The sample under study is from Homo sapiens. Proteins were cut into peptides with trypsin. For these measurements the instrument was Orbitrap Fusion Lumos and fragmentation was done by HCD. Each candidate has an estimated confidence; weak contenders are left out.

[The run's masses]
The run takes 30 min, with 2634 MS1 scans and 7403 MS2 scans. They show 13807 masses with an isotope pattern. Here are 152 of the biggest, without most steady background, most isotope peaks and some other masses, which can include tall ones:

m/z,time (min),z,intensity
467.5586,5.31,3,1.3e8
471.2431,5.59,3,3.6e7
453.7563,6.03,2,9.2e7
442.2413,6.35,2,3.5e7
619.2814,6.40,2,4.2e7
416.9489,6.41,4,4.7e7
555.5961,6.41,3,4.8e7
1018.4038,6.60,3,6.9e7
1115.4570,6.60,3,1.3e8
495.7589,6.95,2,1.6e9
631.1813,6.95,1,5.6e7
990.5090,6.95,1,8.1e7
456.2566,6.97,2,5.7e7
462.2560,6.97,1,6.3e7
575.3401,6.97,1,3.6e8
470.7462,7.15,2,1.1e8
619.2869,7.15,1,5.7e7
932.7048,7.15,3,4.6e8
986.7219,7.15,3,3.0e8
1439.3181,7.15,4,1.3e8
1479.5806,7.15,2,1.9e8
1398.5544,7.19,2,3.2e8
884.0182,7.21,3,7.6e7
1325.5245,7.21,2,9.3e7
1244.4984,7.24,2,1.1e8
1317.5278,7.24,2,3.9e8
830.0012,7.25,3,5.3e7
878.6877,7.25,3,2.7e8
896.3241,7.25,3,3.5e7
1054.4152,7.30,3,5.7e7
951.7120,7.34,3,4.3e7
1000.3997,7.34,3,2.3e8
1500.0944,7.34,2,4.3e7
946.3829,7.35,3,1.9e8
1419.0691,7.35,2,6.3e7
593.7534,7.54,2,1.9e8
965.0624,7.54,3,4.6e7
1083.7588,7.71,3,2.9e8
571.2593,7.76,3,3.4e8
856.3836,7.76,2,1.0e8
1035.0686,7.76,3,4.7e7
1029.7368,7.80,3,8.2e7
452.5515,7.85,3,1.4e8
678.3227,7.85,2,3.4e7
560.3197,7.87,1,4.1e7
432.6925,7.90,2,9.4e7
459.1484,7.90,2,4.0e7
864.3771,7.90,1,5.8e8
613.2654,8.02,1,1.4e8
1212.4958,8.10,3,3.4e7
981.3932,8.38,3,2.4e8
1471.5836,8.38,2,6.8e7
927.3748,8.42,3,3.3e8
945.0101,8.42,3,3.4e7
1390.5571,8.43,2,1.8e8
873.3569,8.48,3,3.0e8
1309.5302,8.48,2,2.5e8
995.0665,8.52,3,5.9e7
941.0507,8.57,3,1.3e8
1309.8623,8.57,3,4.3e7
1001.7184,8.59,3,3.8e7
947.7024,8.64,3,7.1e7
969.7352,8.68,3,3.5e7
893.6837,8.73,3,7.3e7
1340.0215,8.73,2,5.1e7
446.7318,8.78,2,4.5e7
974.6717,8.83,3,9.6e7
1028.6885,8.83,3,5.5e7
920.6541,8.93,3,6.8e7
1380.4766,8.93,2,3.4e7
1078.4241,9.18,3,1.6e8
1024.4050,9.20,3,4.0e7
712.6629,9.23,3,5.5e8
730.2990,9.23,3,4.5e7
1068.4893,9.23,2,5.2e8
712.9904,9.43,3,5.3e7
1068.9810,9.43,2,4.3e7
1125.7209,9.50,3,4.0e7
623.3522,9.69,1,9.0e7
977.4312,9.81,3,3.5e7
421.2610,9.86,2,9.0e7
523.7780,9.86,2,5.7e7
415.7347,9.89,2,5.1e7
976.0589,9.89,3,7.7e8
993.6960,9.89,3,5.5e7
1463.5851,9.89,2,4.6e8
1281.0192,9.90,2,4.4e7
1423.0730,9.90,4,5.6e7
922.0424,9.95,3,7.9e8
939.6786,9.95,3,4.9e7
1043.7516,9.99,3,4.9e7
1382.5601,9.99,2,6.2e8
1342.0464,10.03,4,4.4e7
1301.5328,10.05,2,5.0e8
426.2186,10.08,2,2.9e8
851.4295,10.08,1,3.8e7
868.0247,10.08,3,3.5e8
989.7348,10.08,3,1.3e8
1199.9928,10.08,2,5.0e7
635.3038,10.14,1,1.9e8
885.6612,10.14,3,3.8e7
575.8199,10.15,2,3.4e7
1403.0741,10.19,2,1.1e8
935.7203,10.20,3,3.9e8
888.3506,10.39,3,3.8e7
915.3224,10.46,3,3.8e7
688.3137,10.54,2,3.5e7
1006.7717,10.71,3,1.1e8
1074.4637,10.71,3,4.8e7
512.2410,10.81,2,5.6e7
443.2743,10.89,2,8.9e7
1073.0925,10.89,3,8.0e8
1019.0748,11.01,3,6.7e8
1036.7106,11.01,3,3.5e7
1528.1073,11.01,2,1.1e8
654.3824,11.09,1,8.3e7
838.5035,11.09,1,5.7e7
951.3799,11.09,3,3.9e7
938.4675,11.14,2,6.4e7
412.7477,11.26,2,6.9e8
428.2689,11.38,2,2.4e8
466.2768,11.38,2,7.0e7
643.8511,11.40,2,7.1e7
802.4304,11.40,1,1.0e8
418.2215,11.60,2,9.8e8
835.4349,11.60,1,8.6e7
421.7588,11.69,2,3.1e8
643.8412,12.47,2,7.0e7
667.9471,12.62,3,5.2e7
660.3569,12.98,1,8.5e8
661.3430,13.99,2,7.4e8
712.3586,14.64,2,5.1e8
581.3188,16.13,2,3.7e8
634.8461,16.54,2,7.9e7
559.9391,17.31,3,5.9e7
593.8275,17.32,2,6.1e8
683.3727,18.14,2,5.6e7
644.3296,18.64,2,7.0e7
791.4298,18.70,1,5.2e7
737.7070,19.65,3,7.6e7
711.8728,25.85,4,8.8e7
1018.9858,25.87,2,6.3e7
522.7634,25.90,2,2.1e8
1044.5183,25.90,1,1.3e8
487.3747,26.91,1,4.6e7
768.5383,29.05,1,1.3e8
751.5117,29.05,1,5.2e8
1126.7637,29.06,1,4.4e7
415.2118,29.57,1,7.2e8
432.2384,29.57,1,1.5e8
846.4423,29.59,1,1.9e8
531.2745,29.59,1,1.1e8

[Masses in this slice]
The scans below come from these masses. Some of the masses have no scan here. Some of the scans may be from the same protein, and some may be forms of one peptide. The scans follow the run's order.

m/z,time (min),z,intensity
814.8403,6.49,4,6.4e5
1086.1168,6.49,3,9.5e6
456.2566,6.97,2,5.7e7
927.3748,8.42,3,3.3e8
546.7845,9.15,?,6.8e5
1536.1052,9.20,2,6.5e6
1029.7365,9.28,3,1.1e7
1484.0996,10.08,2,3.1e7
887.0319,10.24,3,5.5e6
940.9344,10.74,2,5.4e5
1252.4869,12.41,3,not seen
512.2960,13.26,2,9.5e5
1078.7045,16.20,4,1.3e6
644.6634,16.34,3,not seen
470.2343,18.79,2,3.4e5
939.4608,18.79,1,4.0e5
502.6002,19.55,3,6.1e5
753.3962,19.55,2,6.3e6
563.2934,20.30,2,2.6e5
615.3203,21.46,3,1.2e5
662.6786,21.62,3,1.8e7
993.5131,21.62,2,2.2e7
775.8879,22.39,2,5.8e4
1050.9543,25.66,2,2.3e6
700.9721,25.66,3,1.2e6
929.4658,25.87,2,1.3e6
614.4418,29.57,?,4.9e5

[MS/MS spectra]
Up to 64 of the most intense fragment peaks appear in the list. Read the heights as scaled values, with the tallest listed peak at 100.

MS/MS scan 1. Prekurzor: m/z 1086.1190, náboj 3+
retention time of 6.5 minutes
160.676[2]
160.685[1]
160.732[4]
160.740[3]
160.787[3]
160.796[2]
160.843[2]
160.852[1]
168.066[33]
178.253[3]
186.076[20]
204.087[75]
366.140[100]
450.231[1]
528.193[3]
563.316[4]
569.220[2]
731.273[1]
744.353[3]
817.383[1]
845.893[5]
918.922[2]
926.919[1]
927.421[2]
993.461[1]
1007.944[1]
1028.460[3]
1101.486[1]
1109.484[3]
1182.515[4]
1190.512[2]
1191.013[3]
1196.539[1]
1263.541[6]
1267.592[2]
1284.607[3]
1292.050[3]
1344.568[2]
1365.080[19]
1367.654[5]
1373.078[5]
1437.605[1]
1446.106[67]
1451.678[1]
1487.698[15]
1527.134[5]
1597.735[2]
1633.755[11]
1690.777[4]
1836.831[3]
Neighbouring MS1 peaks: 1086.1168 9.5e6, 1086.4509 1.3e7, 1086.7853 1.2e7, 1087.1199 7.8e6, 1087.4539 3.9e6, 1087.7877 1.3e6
Peaks accounted for: [(450.231, "y4"), (563.316, "y5 +I"), (993.461, "y9"), (817.383, "b7-H2O"), (168.066, "HexNAc-2H2O oxonium"), (186.076, "HexNAc-H2O oxonium"), (204.087, "HexNAc oxonium"), (366.140, "HexHexNAc oxonium"), (528.193, "Hex2HexNAc oxonium"), (744.353, "Y1 2+"), (845.893, "Y2 2+"), (918.922, "Y2+Fuc 2+"), (926.919, "Y3 2+"), (1007.944, "Y4 2+"), (1284.607, "Y0"), (1487.698, "Y1"), (1633.755, "Y1+Fuc"), (1690.777, "Y2"), (1836.831, "Y2+Fuc"), (927.421, "Y3 2+ iso1")]
Rank 1: YKN[+1971.7189]NSDISSTR
Probability correct: 0.90

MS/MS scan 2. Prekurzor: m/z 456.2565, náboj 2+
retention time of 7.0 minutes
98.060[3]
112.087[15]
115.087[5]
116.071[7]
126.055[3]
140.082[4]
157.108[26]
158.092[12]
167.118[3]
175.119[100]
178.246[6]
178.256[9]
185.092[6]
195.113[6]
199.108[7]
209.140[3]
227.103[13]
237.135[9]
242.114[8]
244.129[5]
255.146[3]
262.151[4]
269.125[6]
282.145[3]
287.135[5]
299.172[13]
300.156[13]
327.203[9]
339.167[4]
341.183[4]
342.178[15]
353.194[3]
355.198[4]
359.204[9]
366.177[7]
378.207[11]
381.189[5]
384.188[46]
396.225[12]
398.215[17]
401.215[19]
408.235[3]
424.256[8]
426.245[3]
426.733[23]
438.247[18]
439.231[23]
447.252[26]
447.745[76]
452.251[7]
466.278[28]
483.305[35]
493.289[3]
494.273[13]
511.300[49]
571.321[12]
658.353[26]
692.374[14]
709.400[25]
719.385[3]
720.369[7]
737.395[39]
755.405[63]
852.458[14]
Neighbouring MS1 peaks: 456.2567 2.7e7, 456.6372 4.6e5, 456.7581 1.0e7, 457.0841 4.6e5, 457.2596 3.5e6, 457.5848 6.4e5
Peaks accounted for: -
Rank 1: no peptide assigned

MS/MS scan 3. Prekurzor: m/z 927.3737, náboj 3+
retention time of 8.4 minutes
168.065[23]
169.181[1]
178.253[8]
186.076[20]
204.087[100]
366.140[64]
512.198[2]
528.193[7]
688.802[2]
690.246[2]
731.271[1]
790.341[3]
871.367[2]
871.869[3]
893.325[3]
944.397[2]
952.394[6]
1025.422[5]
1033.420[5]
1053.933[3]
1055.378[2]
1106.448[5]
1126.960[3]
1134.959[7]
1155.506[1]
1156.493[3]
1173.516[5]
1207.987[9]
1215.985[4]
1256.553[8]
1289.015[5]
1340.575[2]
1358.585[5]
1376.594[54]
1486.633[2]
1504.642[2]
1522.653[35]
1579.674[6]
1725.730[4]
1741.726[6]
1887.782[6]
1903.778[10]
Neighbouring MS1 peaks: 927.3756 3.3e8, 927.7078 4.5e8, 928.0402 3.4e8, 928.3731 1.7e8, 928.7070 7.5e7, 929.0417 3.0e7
Peaks accounted for: -
Rank 1: unknown

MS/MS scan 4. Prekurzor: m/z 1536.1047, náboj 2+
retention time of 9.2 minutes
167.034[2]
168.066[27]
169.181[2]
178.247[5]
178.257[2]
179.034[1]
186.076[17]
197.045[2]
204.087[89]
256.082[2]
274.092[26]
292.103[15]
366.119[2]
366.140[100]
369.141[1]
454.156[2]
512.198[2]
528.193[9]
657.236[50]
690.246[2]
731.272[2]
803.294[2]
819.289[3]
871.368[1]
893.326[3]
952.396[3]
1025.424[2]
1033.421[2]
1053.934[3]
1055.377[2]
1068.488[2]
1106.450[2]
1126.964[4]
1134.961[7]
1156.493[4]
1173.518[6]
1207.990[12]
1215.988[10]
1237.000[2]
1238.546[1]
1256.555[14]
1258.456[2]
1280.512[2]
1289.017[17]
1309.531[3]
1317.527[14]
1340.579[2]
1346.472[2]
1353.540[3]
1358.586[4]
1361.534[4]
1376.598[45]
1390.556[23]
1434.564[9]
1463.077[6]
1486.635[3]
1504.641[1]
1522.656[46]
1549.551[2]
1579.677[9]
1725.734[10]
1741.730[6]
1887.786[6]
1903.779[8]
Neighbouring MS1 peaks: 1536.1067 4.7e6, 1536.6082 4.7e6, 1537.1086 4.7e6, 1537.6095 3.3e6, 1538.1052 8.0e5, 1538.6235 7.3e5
Peaks accounted for: -
Rank 1: unidentified

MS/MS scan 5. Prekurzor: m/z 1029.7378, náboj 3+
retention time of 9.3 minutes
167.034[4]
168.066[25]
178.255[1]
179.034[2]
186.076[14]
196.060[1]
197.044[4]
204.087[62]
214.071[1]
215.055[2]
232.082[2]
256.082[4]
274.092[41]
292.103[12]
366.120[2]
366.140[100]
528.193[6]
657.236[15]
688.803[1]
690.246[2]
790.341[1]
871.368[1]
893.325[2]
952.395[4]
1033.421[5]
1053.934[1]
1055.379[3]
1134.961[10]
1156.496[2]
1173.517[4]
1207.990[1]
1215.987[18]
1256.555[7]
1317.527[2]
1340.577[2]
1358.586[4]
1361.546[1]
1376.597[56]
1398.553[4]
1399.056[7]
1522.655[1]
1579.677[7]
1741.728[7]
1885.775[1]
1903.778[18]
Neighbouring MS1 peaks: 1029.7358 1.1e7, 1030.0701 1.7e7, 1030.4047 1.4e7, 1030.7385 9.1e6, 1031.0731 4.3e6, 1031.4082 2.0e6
Peaks accounted for: -
Rank 1: unidentified

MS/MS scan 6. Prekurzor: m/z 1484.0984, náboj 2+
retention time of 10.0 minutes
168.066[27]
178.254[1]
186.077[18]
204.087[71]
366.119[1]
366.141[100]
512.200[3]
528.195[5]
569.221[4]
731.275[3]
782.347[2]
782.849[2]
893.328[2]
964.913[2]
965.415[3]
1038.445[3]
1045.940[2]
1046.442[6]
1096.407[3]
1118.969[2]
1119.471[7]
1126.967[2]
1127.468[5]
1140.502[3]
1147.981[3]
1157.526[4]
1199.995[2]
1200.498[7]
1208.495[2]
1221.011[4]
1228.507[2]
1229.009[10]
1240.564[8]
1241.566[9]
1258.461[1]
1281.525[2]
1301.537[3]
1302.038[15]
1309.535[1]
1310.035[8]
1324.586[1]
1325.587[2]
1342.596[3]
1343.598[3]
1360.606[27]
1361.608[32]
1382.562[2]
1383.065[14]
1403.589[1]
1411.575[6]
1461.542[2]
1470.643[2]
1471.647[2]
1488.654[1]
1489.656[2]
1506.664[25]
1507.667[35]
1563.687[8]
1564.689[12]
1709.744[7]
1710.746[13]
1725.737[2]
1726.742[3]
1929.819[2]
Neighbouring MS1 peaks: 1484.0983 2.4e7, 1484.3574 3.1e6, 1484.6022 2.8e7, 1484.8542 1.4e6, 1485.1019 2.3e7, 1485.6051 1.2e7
Peaks accounted for: -
Rank 1: not identified

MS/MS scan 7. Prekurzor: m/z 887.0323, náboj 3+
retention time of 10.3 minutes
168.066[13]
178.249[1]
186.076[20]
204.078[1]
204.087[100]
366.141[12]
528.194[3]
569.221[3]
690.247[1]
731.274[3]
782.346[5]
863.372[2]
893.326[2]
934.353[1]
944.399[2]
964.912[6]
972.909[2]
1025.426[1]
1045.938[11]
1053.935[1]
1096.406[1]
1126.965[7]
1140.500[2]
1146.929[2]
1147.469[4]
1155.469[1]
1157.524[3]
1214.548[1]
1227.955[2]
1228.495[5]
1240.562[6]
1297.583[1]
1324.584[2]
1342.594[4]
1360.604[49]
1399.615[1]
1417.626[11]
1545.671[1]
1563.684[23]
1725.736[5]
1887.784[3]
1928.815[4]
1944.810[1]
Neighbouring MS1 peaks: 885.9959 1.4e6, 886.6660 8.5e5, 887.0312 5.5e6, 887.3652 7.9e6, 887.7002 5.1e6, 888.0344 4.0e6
Peaks accounted for: -
Rank 1: unknown

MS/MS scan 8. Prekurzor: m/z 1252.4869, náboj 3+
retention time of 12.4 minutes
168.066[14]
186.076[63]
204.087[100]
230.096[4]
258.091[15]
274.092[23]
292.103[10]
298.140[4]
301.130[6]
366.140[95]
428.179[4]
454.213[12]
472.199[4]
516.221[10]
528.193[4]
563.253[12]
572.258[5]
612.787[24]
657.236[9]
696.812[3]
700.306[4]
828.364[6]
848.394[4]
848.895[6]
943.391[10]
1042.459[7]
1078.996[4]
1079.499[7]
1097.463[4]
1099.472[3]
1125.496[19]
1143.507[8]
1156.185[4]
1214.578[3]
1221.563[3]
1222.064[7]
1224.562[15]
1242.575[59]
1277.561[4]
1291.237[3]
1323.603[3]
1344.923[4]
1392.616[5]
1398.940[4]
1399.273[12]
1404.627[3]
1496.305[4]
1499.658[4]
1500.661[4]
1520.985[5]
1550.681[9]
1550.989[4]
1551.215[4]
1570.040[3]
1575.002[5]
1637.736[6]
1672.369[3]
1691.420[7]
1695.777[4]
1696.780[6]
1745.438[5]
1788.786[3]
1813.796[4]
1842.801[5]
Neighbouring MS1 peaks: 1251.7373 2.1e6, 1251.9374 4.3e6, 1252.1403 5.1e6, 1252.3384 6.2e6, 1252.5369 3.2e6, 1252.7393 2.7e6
Peaks accounted for: -
Rank 1: unassigned

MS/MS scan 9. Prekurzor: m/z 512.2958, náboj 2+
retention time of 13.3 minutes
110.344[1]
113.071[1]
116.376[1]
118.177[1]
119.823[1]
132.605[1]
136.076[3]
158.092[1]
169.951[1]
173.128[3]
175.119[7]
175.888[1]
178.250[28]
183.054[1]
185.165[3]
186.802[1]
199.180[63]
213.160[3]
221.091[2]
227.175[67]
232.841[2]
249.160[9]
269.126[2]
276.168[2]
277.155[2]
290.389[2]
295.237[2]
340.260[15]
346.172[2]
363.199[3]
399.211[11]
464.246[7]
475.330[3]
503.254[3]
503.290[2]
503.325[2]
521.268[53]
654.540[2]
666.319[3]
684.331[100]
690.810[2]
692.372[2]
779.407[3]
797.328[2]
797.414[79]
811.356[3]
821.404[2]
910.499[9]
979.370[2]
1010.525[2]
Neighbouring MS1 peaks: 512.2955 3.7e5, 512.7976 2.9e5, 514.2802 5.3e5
Peaks accounted for: -
Rank 1: unassigned

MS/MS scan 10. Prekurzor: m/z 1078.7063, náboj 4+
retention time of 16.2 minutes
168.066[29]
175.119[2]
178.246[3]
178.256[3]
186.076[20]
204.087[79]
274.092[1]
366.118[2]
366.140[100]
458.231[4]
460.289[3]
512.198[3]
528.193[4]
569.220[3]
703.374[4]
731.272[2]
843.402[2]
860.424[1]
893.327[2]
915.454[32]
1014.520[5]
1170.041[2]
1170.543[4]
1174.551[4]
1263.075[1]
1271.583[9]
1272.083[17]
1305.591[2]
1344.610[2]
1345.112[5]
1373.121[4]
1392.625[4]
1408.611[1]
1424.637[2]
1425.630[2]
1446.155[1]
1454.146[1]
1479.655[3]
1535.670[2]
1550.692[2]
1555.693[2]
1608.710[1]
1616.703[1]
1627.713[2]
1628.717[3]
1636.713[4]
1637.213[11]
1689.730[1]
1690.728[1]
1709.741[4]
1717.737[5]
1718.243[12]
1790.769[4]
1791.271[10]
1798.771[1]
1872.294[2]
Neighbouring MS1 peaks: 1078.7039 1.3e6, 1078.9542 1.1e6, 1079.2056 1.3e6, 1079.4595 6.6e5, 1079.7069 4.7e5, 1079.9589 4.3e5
Peaks accounted for: [(175.119, "y1 +R"), (460.289, "y4 +TAI"), (703.374, "y6 +QD"), (915.454, "y8 +PD"), (458.231, "y8 2+"), (1014.520, "y9 +V"), (1174.551, "y10 +C[+57.0215]"), (1305.591, "y11 +M"), (1392.625, "y12 +S"), (1479.655, "y13 +S"), (1550.692, "y14 +A"), (860.424, "b8"), (1424.637, "b13"), (1636.713, "b15 +PD"), (843.402, "b8-NH3"), (1608.710, "a15"), (168.066, "HexNAc-2H2O oxonium"), (186.076, "HexNAc-H2O oxonium"), (204.087, "HexNAc oxonium"), (366.140, "HexHexNAc oxonium"), (512.198, "HexHexNAcFuc oxonium"), (528.193, "Hex2HexNAc oxonium"), (1170.041, "Y0 2+"), (1271.583, "Y1 2+"), (1344.610, "Y1+Fuc 2+"), (1373.121, "Y2 2+"), (1446.155, "Y2+Fuc 2+"), (1454.146, "Y3 2+"), (1170.543, "Y0 2+ iso1"), (1272.083, "Y1 2+ iso1"), (1345.112, "Y1+Fuc 2+ iso1"), (1425.630, "b13 iso1")]
Rank 1: GLTFQQN[+1971.7189]ASSMC[+57.0215]VPDQDTAIR picked at isotope +1
Probability correct: 0.90

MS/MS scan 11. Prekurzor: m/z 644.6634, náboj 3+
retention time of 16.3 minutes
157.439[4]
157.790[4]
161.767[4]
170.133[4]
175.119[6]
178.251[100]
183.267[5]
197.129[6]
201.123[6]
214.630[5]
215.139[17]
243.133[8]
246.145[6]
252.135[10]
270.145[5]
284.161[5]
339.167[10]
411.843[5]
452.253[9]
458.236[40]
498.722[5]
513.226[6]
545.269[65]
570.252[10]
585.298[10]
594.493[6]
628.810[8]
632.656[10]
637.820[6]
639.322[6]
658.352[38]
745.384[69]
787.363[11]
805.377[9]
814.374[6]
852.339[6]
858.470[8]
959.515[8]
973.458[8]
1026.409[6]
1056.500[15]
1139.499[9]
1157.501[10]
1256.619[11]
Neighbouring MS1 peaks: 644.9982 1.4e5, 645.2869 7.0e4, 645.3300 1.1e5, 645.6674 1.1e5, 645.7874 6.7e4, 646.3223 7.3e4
Peaks accounted for: [(175.119, "y1 +R"), (458.236, "y4 +PGE"), (545.269, "y5 +S"), (658.352, "y6 +L"), (745.384, "y7 +S"), (858.470, "y8 +L"), (959.515, "y9 +T"), (243.133, "b2 +EI"), (805.377, "b7"), (973.458, "b9 +PA"), (787.363, "b7-H2O"), (1056.500, "b10-H2O"), (1256.619, "b12-H2O"), (215.139, "a2"), (201.123, "internal LS"), (252.135, "internal PAT-H2O"), (270.145, "internal PAT")]
Rank 1: EIVM[+15.9949]TQSPATLSLSPGER
Probability correct: 0.99

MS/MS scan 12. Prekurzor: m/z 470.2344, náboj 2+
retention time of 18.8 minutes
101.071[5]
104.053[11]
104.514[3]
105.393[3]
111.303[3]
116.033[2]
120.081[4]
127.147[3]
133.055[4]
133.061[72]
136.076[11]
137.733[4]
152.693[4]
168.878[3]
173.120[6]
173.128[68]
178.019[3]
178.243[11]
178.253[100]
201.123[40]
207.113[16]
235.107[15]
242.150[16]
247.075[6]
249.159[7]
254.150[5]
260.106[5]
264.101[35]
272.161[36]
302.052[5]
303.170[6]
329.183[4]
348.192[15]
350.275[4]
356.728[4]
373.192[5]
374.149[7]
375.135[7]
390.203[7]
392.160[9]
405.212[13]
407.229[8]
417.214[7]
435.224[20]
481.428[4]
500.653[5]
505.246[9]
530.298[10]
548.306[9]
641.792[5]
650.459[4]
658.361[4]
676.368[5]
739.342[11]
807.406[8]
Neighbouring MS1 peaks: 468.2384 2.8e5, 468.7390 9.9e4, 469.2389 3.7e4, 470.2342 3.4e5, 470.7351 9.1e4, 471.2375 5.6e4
Peaks accounted for: [(133.061, "y1 +N"), (264.101, "y2 +M"), (392.160, "y3 +Q"), (505.246, "y4 +L"), (739.342, "y6 +AY"), (201.123, "b2 +SI"), (272.161, "b3 +A"), (435.224, "b4 +Y"), (548.306, "b5 +L"), (676.368, "b6 +Q"), (807.406, "b7 +M"), (116.033, "y1-NH3"), (247.075, "y2-NH3"), (374.149, "y3-H2O"), (375.135, "y3-NH3"), (254.150, "b3-H2O"), (417.214, "b4-H2O"), (530.298, "b5-H2O"), (658.361, "b6-H2O"), (173.128, "a2"), (407.229, "a4"), (207.113, "internal AY-CO"), (235.107, "internal AY"), (242.150, "internal LQ"), (260.106, "internal QM"), (348.192, "internal IAY"), (373.192, "internal LQM"), (405.212, "internal YLQ"), (101.071, "imm(Q)"), (104.053, "imm(M)"), (136.076, "imm(Y)")]
Rank 1: SIAYLQMN
Probability correct: 0.99

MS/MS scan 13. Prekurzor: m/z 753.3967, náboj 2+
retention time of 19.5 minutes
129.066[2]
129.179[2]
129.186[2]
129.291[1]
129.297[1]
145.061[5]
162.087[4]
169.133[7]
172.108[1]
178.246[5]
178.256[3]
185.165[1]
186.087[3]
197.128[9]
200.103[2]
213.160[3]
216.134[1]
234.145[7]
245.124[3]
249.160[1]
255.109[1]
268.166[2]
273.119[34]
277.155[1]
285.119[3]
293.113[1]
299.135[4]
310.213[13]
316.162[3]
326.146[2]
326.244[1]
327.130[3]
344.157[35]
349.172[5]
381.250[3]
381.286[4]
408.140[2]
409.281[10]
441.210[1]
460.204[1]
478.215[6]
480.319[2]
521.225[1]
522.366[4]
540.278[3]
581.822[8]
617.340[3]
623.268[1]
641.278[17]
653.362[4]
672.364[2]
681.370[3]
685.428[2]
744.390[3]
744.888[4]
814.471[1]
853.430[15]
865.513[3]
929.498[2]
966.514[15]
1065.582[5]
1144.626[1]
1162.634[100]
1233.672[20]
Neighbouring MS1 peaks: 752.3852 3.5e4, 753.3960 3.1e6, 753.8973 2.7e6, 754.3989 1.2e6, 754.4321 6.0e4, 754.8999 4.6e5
Peaks accounted for: [(234.145, "y2 +SK"), (349.172, "y3 +D"), (478.215, "y4 +E"), (641.278, "y5 +Y"), (853.430, "y7 +VI"), (966.514, "y8 +L"), (1065.582, "y9 +V"), (1162.634, "y10 +P"), (581.822, "y10 2+"), (1233.672, "y11 +A"), (617.340, "y11 2+"), (681.370, "y12 2+ +Q"), (145.061, "b2 +SG"), (273.119, "b3 +Q"), (344.157, "b4 +A"), (441.210, "b5 +P"), (540.278, "b6 +V"), (653.362, "b7 +L"), (865.513, "b9 +VI"), (216.134, "y2-H2O"), (460.204, "y4-H2O"), (623.268, "y5-H2O"), (1144.626, "y10-H2O"), (672.364, "y12-H2O 2+"), (255.109, "b3-H2O"), (326.146, "b4-H2O"), (327.130, "b4-NH3"), (245.124, "a3"), (316.162, "a4"), (744.390, "precursor-H2O 2+"), (744.888, "precursor-NH3 2+"), (169.133, "internal PV-CO"), (172.108, "internal QA-CO"), (185.165, "internal VL-CO"), (186.087, "internal GQ"), (197.128, "internal PV"), (200.103, "internal QA"), (213.160, "internal VL"), (249.160, "internal IY-CO"), (268.166, "internal APV"), (277.155, "internal IY"), (293.113, "internal YE"), (310.213, "internal PVL"), (326.244, "internal LVI"), (381.250, "internal APVL"), (408.140, "internal YED"), (409.281, "internal PVLV"), (521.225, "internal IYED"), (522.366, "internal PVLVI"), (685.428, "internal PVLVIY")]
Rank 1: SGQAPVLVIYEDSK
Probability correct: 0.99

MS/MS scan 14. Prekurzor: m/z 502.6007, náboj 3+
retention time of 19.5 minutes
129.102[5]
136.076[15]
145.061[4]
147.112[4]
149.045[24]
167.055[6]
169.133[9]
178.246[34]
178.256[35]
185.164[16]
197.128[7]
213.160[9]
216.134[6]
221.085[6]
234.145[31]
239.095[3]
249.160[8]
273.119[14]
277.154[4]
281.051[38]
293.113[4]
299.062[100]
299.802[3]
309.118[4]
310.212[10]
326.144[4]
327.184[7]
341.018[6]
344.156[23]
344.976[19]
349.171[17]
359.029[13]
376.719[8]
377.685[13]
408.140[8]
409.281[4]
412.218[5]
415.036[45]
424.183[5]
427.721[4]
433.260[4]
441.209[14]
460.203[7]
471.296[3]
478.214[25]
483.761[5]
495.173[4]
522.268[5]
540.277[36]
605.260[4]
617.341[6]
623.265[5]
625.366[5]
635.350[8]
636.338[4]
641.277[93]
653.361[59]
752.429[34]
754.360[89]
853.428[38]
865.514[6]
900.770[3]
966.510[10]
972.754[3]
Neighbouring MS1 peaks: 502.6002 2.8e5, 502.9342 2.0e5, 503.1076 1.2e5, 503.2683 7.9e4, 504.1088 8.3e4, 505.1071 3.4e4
Same neutral mass as scan 13, in a different charge state and at about the same time. Recurring here: scan 13's b9, y2, y3, y4, y5, y7, y8 and y11 2+.
Peaks accounted for: [(147.112, "y1 +K"), (234.145, "y2 +S"), (349.171, "y3 +D"), (478.214, "y4 +E"), (641.277, "y5 +Y"), (754.360, "y6 +I"), (377.685, "y6 2+"), (853.428, "y7 +V"), (966.510, "y8 +L"), (483.761, "y8 2+"), (617.341, "y11 2+ +APV"), (145.061, "b2 +SG"), (273.119, "b3 +Q"), (344.156, "b4 +A"), (441.209, "b5 +P"), (540.277, "b6 +V"), (653.361, "b7 +L"), (752.429, "b8 +V"), (865.514, "b9 +I"), (129.102, "y1-H2O"), (216.134, "y2-H2O"), (460.203, "y4-H2O"), (623.265, "y5-H2O"), (326.144, "b4-H2O"), (424.183, "b5-NH3"), (522.268, "b6-H2O"), (635.350, "b7-H2O"), (636.338, "b7-NH3"), (625.366, "a7"), (169.133, "internal PV-CO"), (185.164, "internal VL-CO"), (197.128, "internal PV"), (213.160, "internal VL"), (249.160, "internal IY-CO"), (277.154, "internal IY"), (293.113, "internal YE"), (310.212, "internal PVL"), (408.140, "internal YED"), (409.281, "internal PVLV"), (495.173, "internal YEDS"), (136.076, "imm(Y)")]
Rank 1: SGQAPVLVIYEDSK
Probability correct: 0.99

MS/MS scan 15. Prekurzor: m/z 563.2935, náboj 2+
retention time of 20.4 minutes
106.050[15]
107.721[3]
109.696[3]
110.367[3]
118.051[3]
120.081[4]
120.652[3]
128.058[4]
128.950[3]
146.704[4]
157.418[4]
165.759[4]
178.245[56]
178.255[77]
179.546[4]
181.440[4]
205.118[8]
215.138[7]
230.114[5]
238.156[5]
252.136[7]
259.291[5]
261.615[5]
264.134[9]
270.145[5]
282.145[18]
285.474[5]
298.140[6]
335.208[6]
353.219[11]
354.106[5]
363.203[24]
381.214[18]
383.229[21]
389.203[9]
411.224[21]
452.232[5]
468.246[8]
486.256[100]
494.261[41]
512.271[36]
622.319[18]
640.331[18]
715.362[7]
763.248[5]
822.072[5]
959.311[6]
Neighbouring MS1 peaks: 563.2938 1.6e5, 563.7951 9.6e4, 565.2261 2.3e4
Peaks accounted for: -
Rank 1: none found

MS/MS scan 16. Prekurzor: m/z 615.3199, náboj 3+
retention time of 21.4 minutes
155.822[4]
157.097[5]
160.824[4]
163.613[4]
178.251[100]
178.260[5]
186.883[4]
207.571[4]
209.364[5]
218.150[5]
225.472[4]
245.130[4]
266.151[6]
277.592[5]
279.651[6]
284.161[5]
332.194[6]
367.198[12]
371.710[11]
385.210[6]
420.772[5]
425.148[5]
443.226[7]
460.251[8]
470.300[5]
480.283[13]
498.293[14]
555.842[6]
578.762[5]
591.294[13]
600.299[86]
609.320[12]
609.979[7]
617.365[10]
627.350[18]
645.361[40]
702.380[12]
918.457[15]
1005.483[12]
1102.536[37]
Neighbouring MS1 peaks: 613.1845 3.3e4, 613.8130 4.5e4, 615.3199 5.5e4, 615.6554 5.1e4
Peaks accounted for: [(332.194, "y3 +ANK"), (460.251, "y4 +Q"), (702.380, "y6 +EL"), (918.457, "y8 +SE"), (1005.483, "y9 +S"), (1102.536, "y10 +P"), (600.299, "y11 2+ +P"), (284.161, "b3 +PSV"), (385.210, "b4 +T"), (498.293, "b5 +L"), (645.361, "b6 +F"), (443.226, "y4-NH3"), (591.294, "y11-H2O 2+"), (266.151, "b3-H2O"), (367.198, "b4-H2O"), (480.283, "b5-H2O"), (627.350, "b6-H2O"), (157.097, "a2"), (470.300, "a5"), (617.365, "a6"), (609.320, "precursor-H2O 3+"), (245.130, "internal FP")]
Rank 1: PSVTLFPPSSEELQANK
Probability correct: 0.99

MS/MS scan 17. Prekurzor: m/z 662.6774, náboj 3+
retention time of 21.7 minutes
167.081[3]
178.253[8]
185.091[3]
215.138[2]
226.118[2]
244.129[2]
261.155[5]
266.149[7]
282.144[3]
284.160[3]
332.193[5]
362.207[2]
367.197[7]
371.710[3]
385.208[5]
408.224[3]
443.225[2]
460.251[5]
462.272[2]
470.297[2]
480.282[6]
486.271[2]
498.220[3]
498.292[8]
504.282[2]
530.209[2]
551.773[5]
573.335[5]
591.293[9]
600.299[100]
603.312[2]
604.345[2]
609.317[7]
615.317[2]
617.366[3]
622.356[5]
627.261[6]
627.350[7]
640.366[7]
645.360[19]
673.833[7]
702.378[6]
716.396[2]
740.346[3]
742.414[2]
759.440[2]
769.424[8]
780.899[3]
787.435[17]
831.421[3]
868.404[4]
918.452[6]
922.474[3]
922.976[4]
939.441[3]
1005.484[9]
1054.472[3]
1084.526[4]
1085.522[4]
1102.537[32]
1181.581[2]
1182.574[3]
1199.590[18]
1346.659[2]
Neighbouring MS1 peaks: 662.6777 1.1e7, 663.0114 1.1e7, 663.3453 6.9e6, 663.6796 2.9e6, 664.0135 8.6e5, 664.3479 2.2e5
Against scan 16, this peptide measures about 142.07 Da heavier. The peaks in common include that scan's y3, y4, y6, y8, y9, y10 and y11 2+. Shifted by that mass: that scan's b5 to 640.366 (b7 here), b6 to 787.435 (b8 here).
Peaks accounted for: [(261.155, "y2 +NK"), (332.193, "y3 +A"), (460.251, "y4 +Q"), (573.335, "y5 +L"), (702.378, "y6 +E"), (831.421, "y7 +E"), (918.452, "y8 +S"), (1005.484, "y9 +S"), (1102.537, "y10 +P"), (551.773, "y10 2+"), (1199.590, "y11 +P"), (600.299, "y11 2+"), (1346.659, "y12 +F"), (673.833, "y12 2+"), (780.899, "y14 2+ +TL"), (922.474, "y17 2+ +PSV"), (615.317, "y17 3+"), (640.366, "b7"), (787.435, "b8 +F"), (244.129, "y2-NH3"), (443.225, "y4-NH3"), (1084.526, "y10-H2O"), (1181.581, "y11-H2O"), (1182.574, "y11-NH3"), (591.293, "y11-H2O 2+"), (408.224, "b5-H2O"), (622.356, "b7-H2O"), (769.424, "b8-H2O"), (759.440, "a8"), (167.081, "internal PS-H2O"), (185.091, "internal PS"), (215.138, "internal TL"), (266.149, "internal PSV-H2O"), (282.144, "internal PPS"), (284.160, "internal PSV"), (362.207, "internal TLF"), (385.208, "internal PSVT"), (498.220, "internal PPSSE"), (498.292, "internal PSVTL"), (530.209, "internal PSSEE"), (627.261, "internal PPSSEE"), (645.360, "internal PSVTLF"), (922.976, "y17 2+ iso1"), (1085.522, "y10-H2O iso1")]
Rank 1: AAPSVTLFPPSSEELQANK
Probability correct: 0.99

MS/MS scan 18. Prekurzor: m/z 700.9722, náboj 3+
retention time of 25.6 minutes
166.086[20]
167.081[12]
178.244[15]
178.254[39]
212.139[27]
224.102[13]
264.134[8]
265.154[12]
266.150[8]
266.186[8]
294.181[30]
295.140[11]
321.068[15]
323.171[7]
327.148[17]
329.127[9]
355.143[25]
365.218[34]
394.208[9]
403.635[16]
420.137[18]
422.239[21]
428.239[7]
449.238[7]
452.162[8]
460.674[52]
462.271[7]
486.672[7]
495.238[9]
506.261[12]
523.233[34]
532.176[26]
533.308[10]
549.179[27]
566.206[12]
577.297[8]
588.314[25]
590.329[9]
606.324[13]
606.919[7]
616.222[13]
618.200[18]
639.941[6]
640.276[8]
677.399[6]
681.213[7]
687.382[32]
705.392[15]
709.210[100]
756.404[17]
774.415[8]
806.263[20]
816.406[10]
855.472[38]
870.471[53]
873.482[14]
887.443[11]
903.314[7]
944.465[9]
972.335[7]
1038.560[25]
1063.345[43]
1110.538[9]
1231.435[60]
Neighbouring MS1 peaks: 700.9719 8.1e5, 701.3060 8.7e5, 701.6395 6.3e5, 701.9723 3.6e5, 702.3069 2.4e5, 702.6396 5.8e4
Peaks accounted for: [(166.086, "y1 +F"), (265.154, "y2 +V"), (449.238, "y4 +PS"), (506.261, "y5 +G"), (577.297, "y6 +A"), (870.471, "y9 +PPV"), (1038.560, "y11 +PA"), (321.068, "b2 +C[+57.0215]C[+57.0215]"), (420.137, "b3 +V"), (549.179, "b4 +E"), (709.210, "b5 +C[+57.0215]"), (806.263, "b6 +P"), (903.314, "b7 +P"), (1063.345, "b8 +C[+57.0215]"), (1231.435, "b10 +PA"), (681.213, "a5"), (266.150, "internal PAP"), (294.181, "internal PPV"), (329.127, "internal C[+57.0215]PA"), (355.143, "internal C[+57.0215]PP"), (365.218, "internal APPV"), (422.239, "internal PPVAG"), (462.271, "internal PAPPV"), (523.233, "internal PPC[+57.0215]PA"), (533.308, "internal PAPPVA")]
Rank 1: C[+57.0215]C[+57.0215]VEC[+57.0215]PPC[+57.0215]PAPPVAGPSVF
Probability correct: 0.99

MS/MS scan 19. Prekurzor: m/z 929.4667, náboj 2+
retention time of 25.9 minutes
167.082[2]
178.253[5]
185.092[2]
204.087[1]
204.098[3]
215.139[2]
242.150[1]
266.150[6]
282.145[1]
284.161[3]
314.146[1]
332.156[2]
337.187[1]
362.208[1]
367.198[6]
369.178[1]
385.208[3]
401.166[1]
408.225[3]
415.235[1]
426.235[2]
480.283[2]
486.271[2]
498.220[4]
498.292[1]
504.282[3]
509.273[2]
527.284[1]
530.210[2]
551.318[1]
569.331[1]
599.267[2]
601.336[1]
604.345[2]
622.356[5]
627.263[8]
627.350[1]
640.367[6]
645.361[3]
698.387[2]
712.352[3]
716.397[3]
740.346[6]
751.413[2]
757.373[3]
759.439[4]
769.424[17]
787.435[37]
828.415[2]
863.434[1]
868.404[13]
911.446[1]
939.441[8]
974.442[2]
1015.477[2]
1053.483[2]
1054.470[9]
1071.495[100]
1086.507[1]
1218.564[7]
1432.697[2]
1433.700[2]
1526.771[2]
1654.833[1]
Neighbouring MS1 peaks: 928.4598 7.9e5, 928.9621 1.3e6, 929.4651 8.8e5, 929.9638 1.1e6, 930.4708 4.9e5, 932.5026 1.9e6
Relative to scan 17, the neutral mass is about 128.09 Da lighter. Recurring here: scan 17's b7 and b8. Shifted by that mass: that scan's y3 to 204.098 (y2 here), y4 to 332.156 (y3 here), y10 to 974.442 (y9 here), y11 to 1071.495 (y10 here), y12 to 1218.564 (y11 here).
Peaks accounted for: [(204.098, "y2 +AN"), (332.156, "y3 +Q"), (974.442, "y9"), (1071.495, "y10 +P"), (1218.564, "y11 +F"), (1432.697, "y13 +TL"), (426.235, "b5"), (527.284, "b6 +T"), (640.367, "b7 +L"), (787.435, "b8 +F"), (1526.771, "b15"), (1654.833, "b16 +Q"), (314.146, "y3-H2O"), (1053.483, "y10-H2O"), (1054.470, "y10-NH3"), (408.225, "b5-H2O"), (509.273, "b6-H2O"), (622.356, "b7-H2O"), (769.424, "b8-H2O"), (759.439, "a8"), (167.082, "internal PS-H2O"), (185.092, "internal PS"), (215.139, "internal TL"), (242.150, "internal LQ"), (266.150, "internal PSV-H2O"), (282.145, "internal PPS"), (284.161, "internal PSV"), (362.208, "internal TLF"), (369.178, "internal PPSS"), (385.208, "internal PSVT"), (401.166, "internal PSSE"), (498.220, "internal PPSSE"), (498.292, "internal PSVTL"), (530.210, "internal PSSEE"), (627.263, "internal PPSSEE"), (645.361, "internal PSVTLF"), (1433.700, "y13 iso1")]
Rank 1: AAPSVTLFPPSSEELQAN
Probability correct: 0.90

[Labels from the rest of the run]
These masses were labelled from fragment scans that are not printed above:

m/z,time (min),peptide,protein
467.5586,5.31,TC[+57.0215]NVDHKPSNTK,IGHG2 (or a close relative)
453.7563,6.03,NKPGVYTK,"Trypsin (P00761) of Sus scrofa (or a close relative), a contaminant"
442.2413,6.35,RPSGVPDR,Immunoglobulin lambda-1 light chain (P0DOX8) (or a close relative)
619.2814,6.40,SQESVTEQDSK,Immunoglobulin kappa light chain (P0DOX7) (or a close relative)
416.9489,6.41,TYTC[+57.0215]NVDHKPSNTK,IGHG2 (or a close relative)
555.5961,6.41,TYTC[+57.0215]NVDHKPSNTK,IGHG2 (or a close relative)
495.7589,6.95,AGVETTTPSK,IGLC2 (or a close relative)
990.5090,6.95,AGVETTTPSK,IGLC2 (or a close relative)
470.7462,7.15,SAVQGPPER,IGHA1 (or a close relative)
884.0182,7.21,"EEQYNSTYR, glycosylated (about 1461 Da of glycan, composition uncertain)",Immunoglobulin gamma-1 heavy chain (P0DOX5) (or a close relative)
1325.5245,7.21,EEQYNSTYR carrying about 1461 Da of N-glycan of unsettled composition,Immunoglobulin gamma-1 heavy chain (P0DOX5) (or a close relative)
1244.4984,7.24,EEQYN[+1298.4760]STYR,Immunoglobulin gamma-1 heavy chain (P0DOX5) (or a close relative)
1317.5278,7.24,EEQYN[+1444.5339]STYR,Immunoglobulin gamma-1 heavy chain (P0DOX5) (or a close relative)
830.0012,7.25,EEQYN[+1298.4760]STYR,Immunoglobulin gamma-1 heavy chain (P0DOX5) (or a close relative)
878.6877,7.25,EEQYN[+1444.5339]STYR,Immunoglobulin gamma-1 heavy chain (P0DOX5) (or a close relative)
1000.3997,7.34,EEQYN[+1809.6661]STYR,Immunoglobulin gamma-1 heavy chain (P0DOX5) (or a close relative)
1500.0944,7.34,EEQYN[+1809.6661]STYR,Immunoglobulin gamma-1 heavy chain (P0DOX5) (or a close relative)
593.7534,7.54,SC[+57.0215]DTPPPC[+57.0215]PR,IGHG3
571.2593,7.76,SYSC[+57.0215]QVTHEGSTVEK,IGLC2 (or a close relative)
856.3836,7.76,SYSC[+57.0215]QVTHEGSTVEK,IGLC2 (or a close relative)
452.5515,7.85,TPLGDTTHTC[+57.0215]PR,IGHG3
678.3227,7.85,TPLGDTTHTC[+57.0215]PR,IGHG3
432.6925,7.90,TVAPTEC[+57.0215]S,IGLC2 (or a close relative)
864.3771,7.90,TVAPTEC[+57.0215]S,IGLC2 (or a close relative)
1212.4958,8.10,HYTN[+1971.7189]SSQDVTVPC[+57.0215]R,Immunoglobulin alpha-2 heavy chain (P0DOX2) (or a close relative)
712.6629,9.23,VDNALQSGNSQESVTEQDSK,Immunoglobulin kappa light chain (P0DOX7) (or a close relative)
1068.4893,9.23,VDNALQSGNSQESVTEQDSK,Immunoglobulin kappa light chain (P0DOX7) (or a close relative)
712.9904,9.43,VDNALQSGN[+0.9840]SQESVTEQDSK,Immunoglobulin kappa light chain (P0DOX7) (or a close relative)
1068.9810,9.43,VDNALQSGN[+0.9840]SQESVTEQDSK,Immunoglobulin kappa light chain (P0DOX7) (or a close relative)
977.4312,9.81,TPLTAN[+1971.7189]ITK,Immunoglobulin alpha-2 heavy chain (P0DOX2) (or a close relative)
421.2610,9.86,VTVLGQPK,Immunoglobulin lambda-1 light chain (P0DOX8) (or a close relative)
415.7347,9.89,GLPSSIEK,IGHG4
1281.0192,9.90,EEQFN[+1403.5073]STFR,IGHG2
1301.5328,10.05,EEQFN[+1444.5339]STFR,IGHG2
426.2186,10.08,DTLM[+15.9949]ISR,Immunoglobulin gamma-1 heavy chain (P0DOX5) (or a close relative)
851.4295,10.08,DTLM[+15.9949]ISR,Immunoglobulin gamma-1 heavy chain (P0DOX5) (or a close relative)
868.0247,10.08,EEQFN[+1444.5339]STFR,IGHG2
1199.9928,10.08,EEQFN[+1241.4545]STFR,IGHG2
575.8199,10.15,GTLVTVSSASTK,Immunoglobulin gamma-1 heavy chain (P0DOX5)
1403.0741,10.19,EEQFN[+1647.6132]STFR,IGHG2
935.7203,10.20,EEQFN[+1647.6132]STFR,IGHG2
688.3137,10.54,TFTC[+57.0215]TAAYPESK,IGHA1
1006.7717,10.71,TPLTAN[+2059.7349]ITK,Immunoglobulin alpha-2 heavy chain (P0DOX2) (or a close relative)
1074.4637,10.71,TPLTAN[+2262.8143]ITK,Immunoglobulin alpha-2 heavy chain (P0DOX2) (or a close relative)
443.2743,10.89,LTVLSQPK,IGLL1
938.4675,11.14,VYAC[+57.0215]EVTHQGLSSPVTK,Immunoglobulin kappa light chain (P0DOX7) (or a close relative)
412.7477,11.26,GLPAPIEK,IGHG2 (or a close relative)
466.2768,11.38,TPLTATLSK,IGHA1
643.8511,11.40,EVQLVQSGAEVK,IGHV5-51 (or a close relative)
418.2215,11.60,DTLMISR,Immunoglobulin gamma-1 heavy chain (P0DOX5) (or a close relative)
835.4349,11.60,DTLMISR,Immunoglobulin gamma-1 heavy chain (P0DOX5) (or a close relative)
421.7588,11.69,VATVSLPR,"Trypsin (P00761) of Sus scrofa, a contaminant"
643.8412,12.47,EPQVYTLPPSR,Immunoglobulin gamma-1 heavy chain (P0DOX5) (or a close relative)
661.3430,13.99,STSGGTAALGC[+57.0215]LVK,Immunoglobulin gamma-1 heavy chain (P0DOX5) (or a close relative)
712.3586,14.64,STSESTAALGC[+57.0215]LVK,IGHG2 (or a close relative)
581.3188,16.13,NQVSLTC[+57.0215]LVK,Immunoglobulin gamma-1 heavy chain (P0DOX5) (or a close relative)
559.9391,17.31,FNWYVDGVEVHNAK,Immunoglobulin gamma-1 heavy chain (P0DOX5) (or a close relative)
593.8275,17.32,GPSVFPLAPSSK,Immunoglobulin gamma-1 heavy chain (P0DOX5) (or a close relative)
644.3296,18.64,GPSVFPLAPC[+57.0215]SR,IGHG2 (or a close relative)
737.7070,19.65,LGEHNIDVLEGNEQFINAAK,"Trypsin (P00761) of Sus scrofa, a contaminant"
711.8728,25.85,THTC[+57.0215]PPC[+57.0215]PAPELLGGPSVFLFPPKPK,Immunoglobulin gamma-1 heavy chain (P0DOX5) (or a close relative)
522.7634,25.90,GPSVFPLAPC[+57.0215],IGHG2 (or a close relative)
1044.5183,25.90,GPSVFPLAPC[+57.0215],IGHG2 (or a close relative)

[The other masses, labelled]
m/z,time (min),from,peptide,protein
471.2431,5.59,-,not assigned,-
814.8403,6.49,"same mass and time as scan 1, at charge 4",YKN[+1971.7189]NSDISSTR,IGHM
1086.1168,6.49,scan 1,YKN[+1971.7189]NSDISSTR,IGHM
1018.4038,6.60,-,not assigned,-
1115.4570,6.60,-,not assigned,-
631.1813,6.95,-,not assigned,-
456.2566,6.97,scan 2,not assigned,-
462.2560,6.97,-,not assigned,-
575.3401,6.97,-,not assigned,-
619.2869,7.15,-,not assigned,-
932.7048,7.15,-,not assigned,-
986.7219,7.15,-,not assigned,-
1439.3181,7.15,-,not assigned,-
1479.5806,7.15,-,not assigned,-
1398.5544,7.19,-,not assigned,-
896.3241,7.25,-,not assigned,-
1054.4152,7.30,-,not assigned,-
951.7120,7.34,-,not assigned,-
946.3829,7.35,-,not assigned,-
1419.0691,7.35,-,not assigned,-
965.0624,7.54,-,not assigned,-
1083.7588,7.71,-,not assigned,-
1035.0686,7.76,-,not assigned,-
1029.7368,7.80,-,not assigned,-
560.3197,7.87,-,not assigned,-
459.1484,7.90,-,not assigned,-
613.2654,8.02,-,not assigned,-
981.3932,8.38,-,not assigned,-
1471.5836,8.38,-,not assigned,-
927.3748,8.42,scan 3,not assigned,-
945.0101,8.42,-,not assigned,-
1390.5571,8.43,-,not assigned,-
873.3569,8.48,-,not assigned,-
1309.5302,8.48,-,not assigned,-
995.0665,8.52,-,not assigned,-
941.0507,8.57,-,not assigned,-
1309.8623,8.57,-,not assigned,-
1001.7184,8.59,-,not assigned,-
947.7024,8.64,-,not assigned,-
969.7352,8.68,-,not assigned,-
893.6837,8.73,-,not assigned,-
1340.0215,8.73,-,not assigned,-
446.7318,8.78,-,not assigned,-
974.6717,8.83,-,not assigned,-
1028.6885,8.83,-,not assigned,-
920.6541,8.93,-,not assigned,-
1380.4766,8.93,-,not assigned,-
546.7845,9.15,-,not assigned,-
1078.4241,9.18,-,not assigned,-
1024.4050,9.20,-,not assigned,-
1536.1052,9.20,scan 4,not assigned,-
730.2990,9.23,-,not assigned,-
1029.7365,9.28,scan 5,not assigned,-
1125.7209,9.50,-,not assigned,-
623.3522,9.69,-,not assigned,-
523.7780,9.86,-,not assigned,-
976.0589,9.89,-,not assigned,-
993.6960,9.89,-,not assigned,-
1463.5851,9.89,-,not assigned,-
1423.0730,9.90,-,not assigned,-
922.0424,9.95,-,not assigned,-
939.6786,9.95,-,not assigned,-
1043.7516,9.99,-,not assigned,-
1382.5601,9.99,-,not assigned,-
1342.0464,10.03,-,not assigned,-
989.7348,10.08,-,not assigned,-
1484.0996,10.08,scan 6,not assigned,-
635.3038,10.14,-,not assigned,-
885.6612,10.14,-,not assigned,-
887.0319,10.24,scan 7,not assigned,-
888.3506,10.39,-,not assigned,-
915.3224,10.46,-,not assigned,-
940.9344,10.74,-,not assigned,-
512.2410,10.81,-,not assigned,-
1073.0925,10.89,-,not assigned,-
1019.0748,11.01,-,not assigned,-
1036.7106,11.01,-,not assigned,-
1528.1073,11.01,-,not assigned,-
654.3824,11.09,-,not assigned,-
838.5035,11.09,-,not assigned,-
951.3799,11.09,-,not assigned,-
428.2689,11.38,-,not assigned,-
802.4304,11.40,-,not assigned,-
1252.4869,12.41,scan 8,not assigned,-
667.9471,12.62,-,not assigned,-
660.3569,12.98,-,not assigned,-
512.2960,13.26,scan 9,not assigned,-
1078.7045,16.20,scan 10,GLTFQQN[+1971.7189]ASSMC[+57.0215]VPDQDTAIR picked at isotope +1,IGHM (or a close relative)
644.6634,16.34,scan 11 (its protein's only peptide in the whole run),EIVM[+15.9949]TQSPATLSLSPGER,IGKV3D-7 (rests on one peptide)
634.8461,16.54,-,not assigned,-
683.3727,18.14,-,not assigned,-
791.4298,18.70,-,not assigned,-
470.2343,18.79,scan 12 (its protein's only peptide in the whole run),SIAYLQMN,IGHV3-49 (rests on one peptide)
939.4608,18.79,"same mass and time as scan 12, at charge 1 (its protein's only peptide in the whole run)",SIAYLQMN,IGHV3-49 (rests on one peptide)
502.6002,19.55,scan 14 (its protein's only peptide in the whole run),SGQAPVLVIYEDSK,IGLV3-10 (rests on one peptide)
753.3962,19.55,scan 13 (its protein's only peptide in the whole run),SGQAPVLVIYEDSK,IGLV3-10 (rests on one peptide)
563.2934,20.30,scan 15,not assigned,-
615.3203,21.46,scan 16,PSVTLFPPSSEELQANK,IGLC2 (or a close relative)
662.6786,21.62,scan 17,AAPSVTLFPPSSEELQANK,IGLC2 (or a close relative)
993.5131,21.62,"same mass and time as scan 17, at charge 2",AAPSVTLFPPSSEELQANK,IGLC2 (or a close relative)
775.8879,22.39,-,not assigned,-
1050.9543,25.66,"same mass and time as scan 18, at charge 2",C[+57.0215]C[+57.0215]VEC[+57.0215]PPC[+57.0215]PAPPVAGPSVF,IGHG2
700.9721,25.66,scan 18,C[+57.0215]C[+57.0215]VEC[+57.0215]PPC[+57.0215]PAPPVAGPSVF,IGHG2
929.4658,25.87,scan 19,AAPSVTLFPPSSEELQAN,IGLC2 (or a close relative)
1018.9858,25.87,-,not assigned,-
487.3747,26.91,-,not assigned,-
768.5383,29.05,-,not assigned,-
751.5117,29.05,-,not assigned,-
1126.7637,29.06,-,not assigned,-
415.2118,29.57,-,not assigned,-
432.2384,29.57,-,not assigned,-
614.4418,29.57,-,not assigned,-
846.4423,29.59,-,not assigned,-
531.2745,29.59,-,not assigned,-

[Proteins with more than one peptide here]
- Scans 1 and 10: 2 peptides of Immunoglobulin heavy constant mu (IGHM, P01871). These scans cover residues 44-54 and 203-223 of its 474 residues. 1 of the peptides could also come from a close relative.
- Scans 16, 17 and 19: 3 peptides of Immunoglobulin lambda constant 2 (IGLC2, P0DOY2). These scans cover residues 5-23 of its 106 residues. Each could also come from a close relative.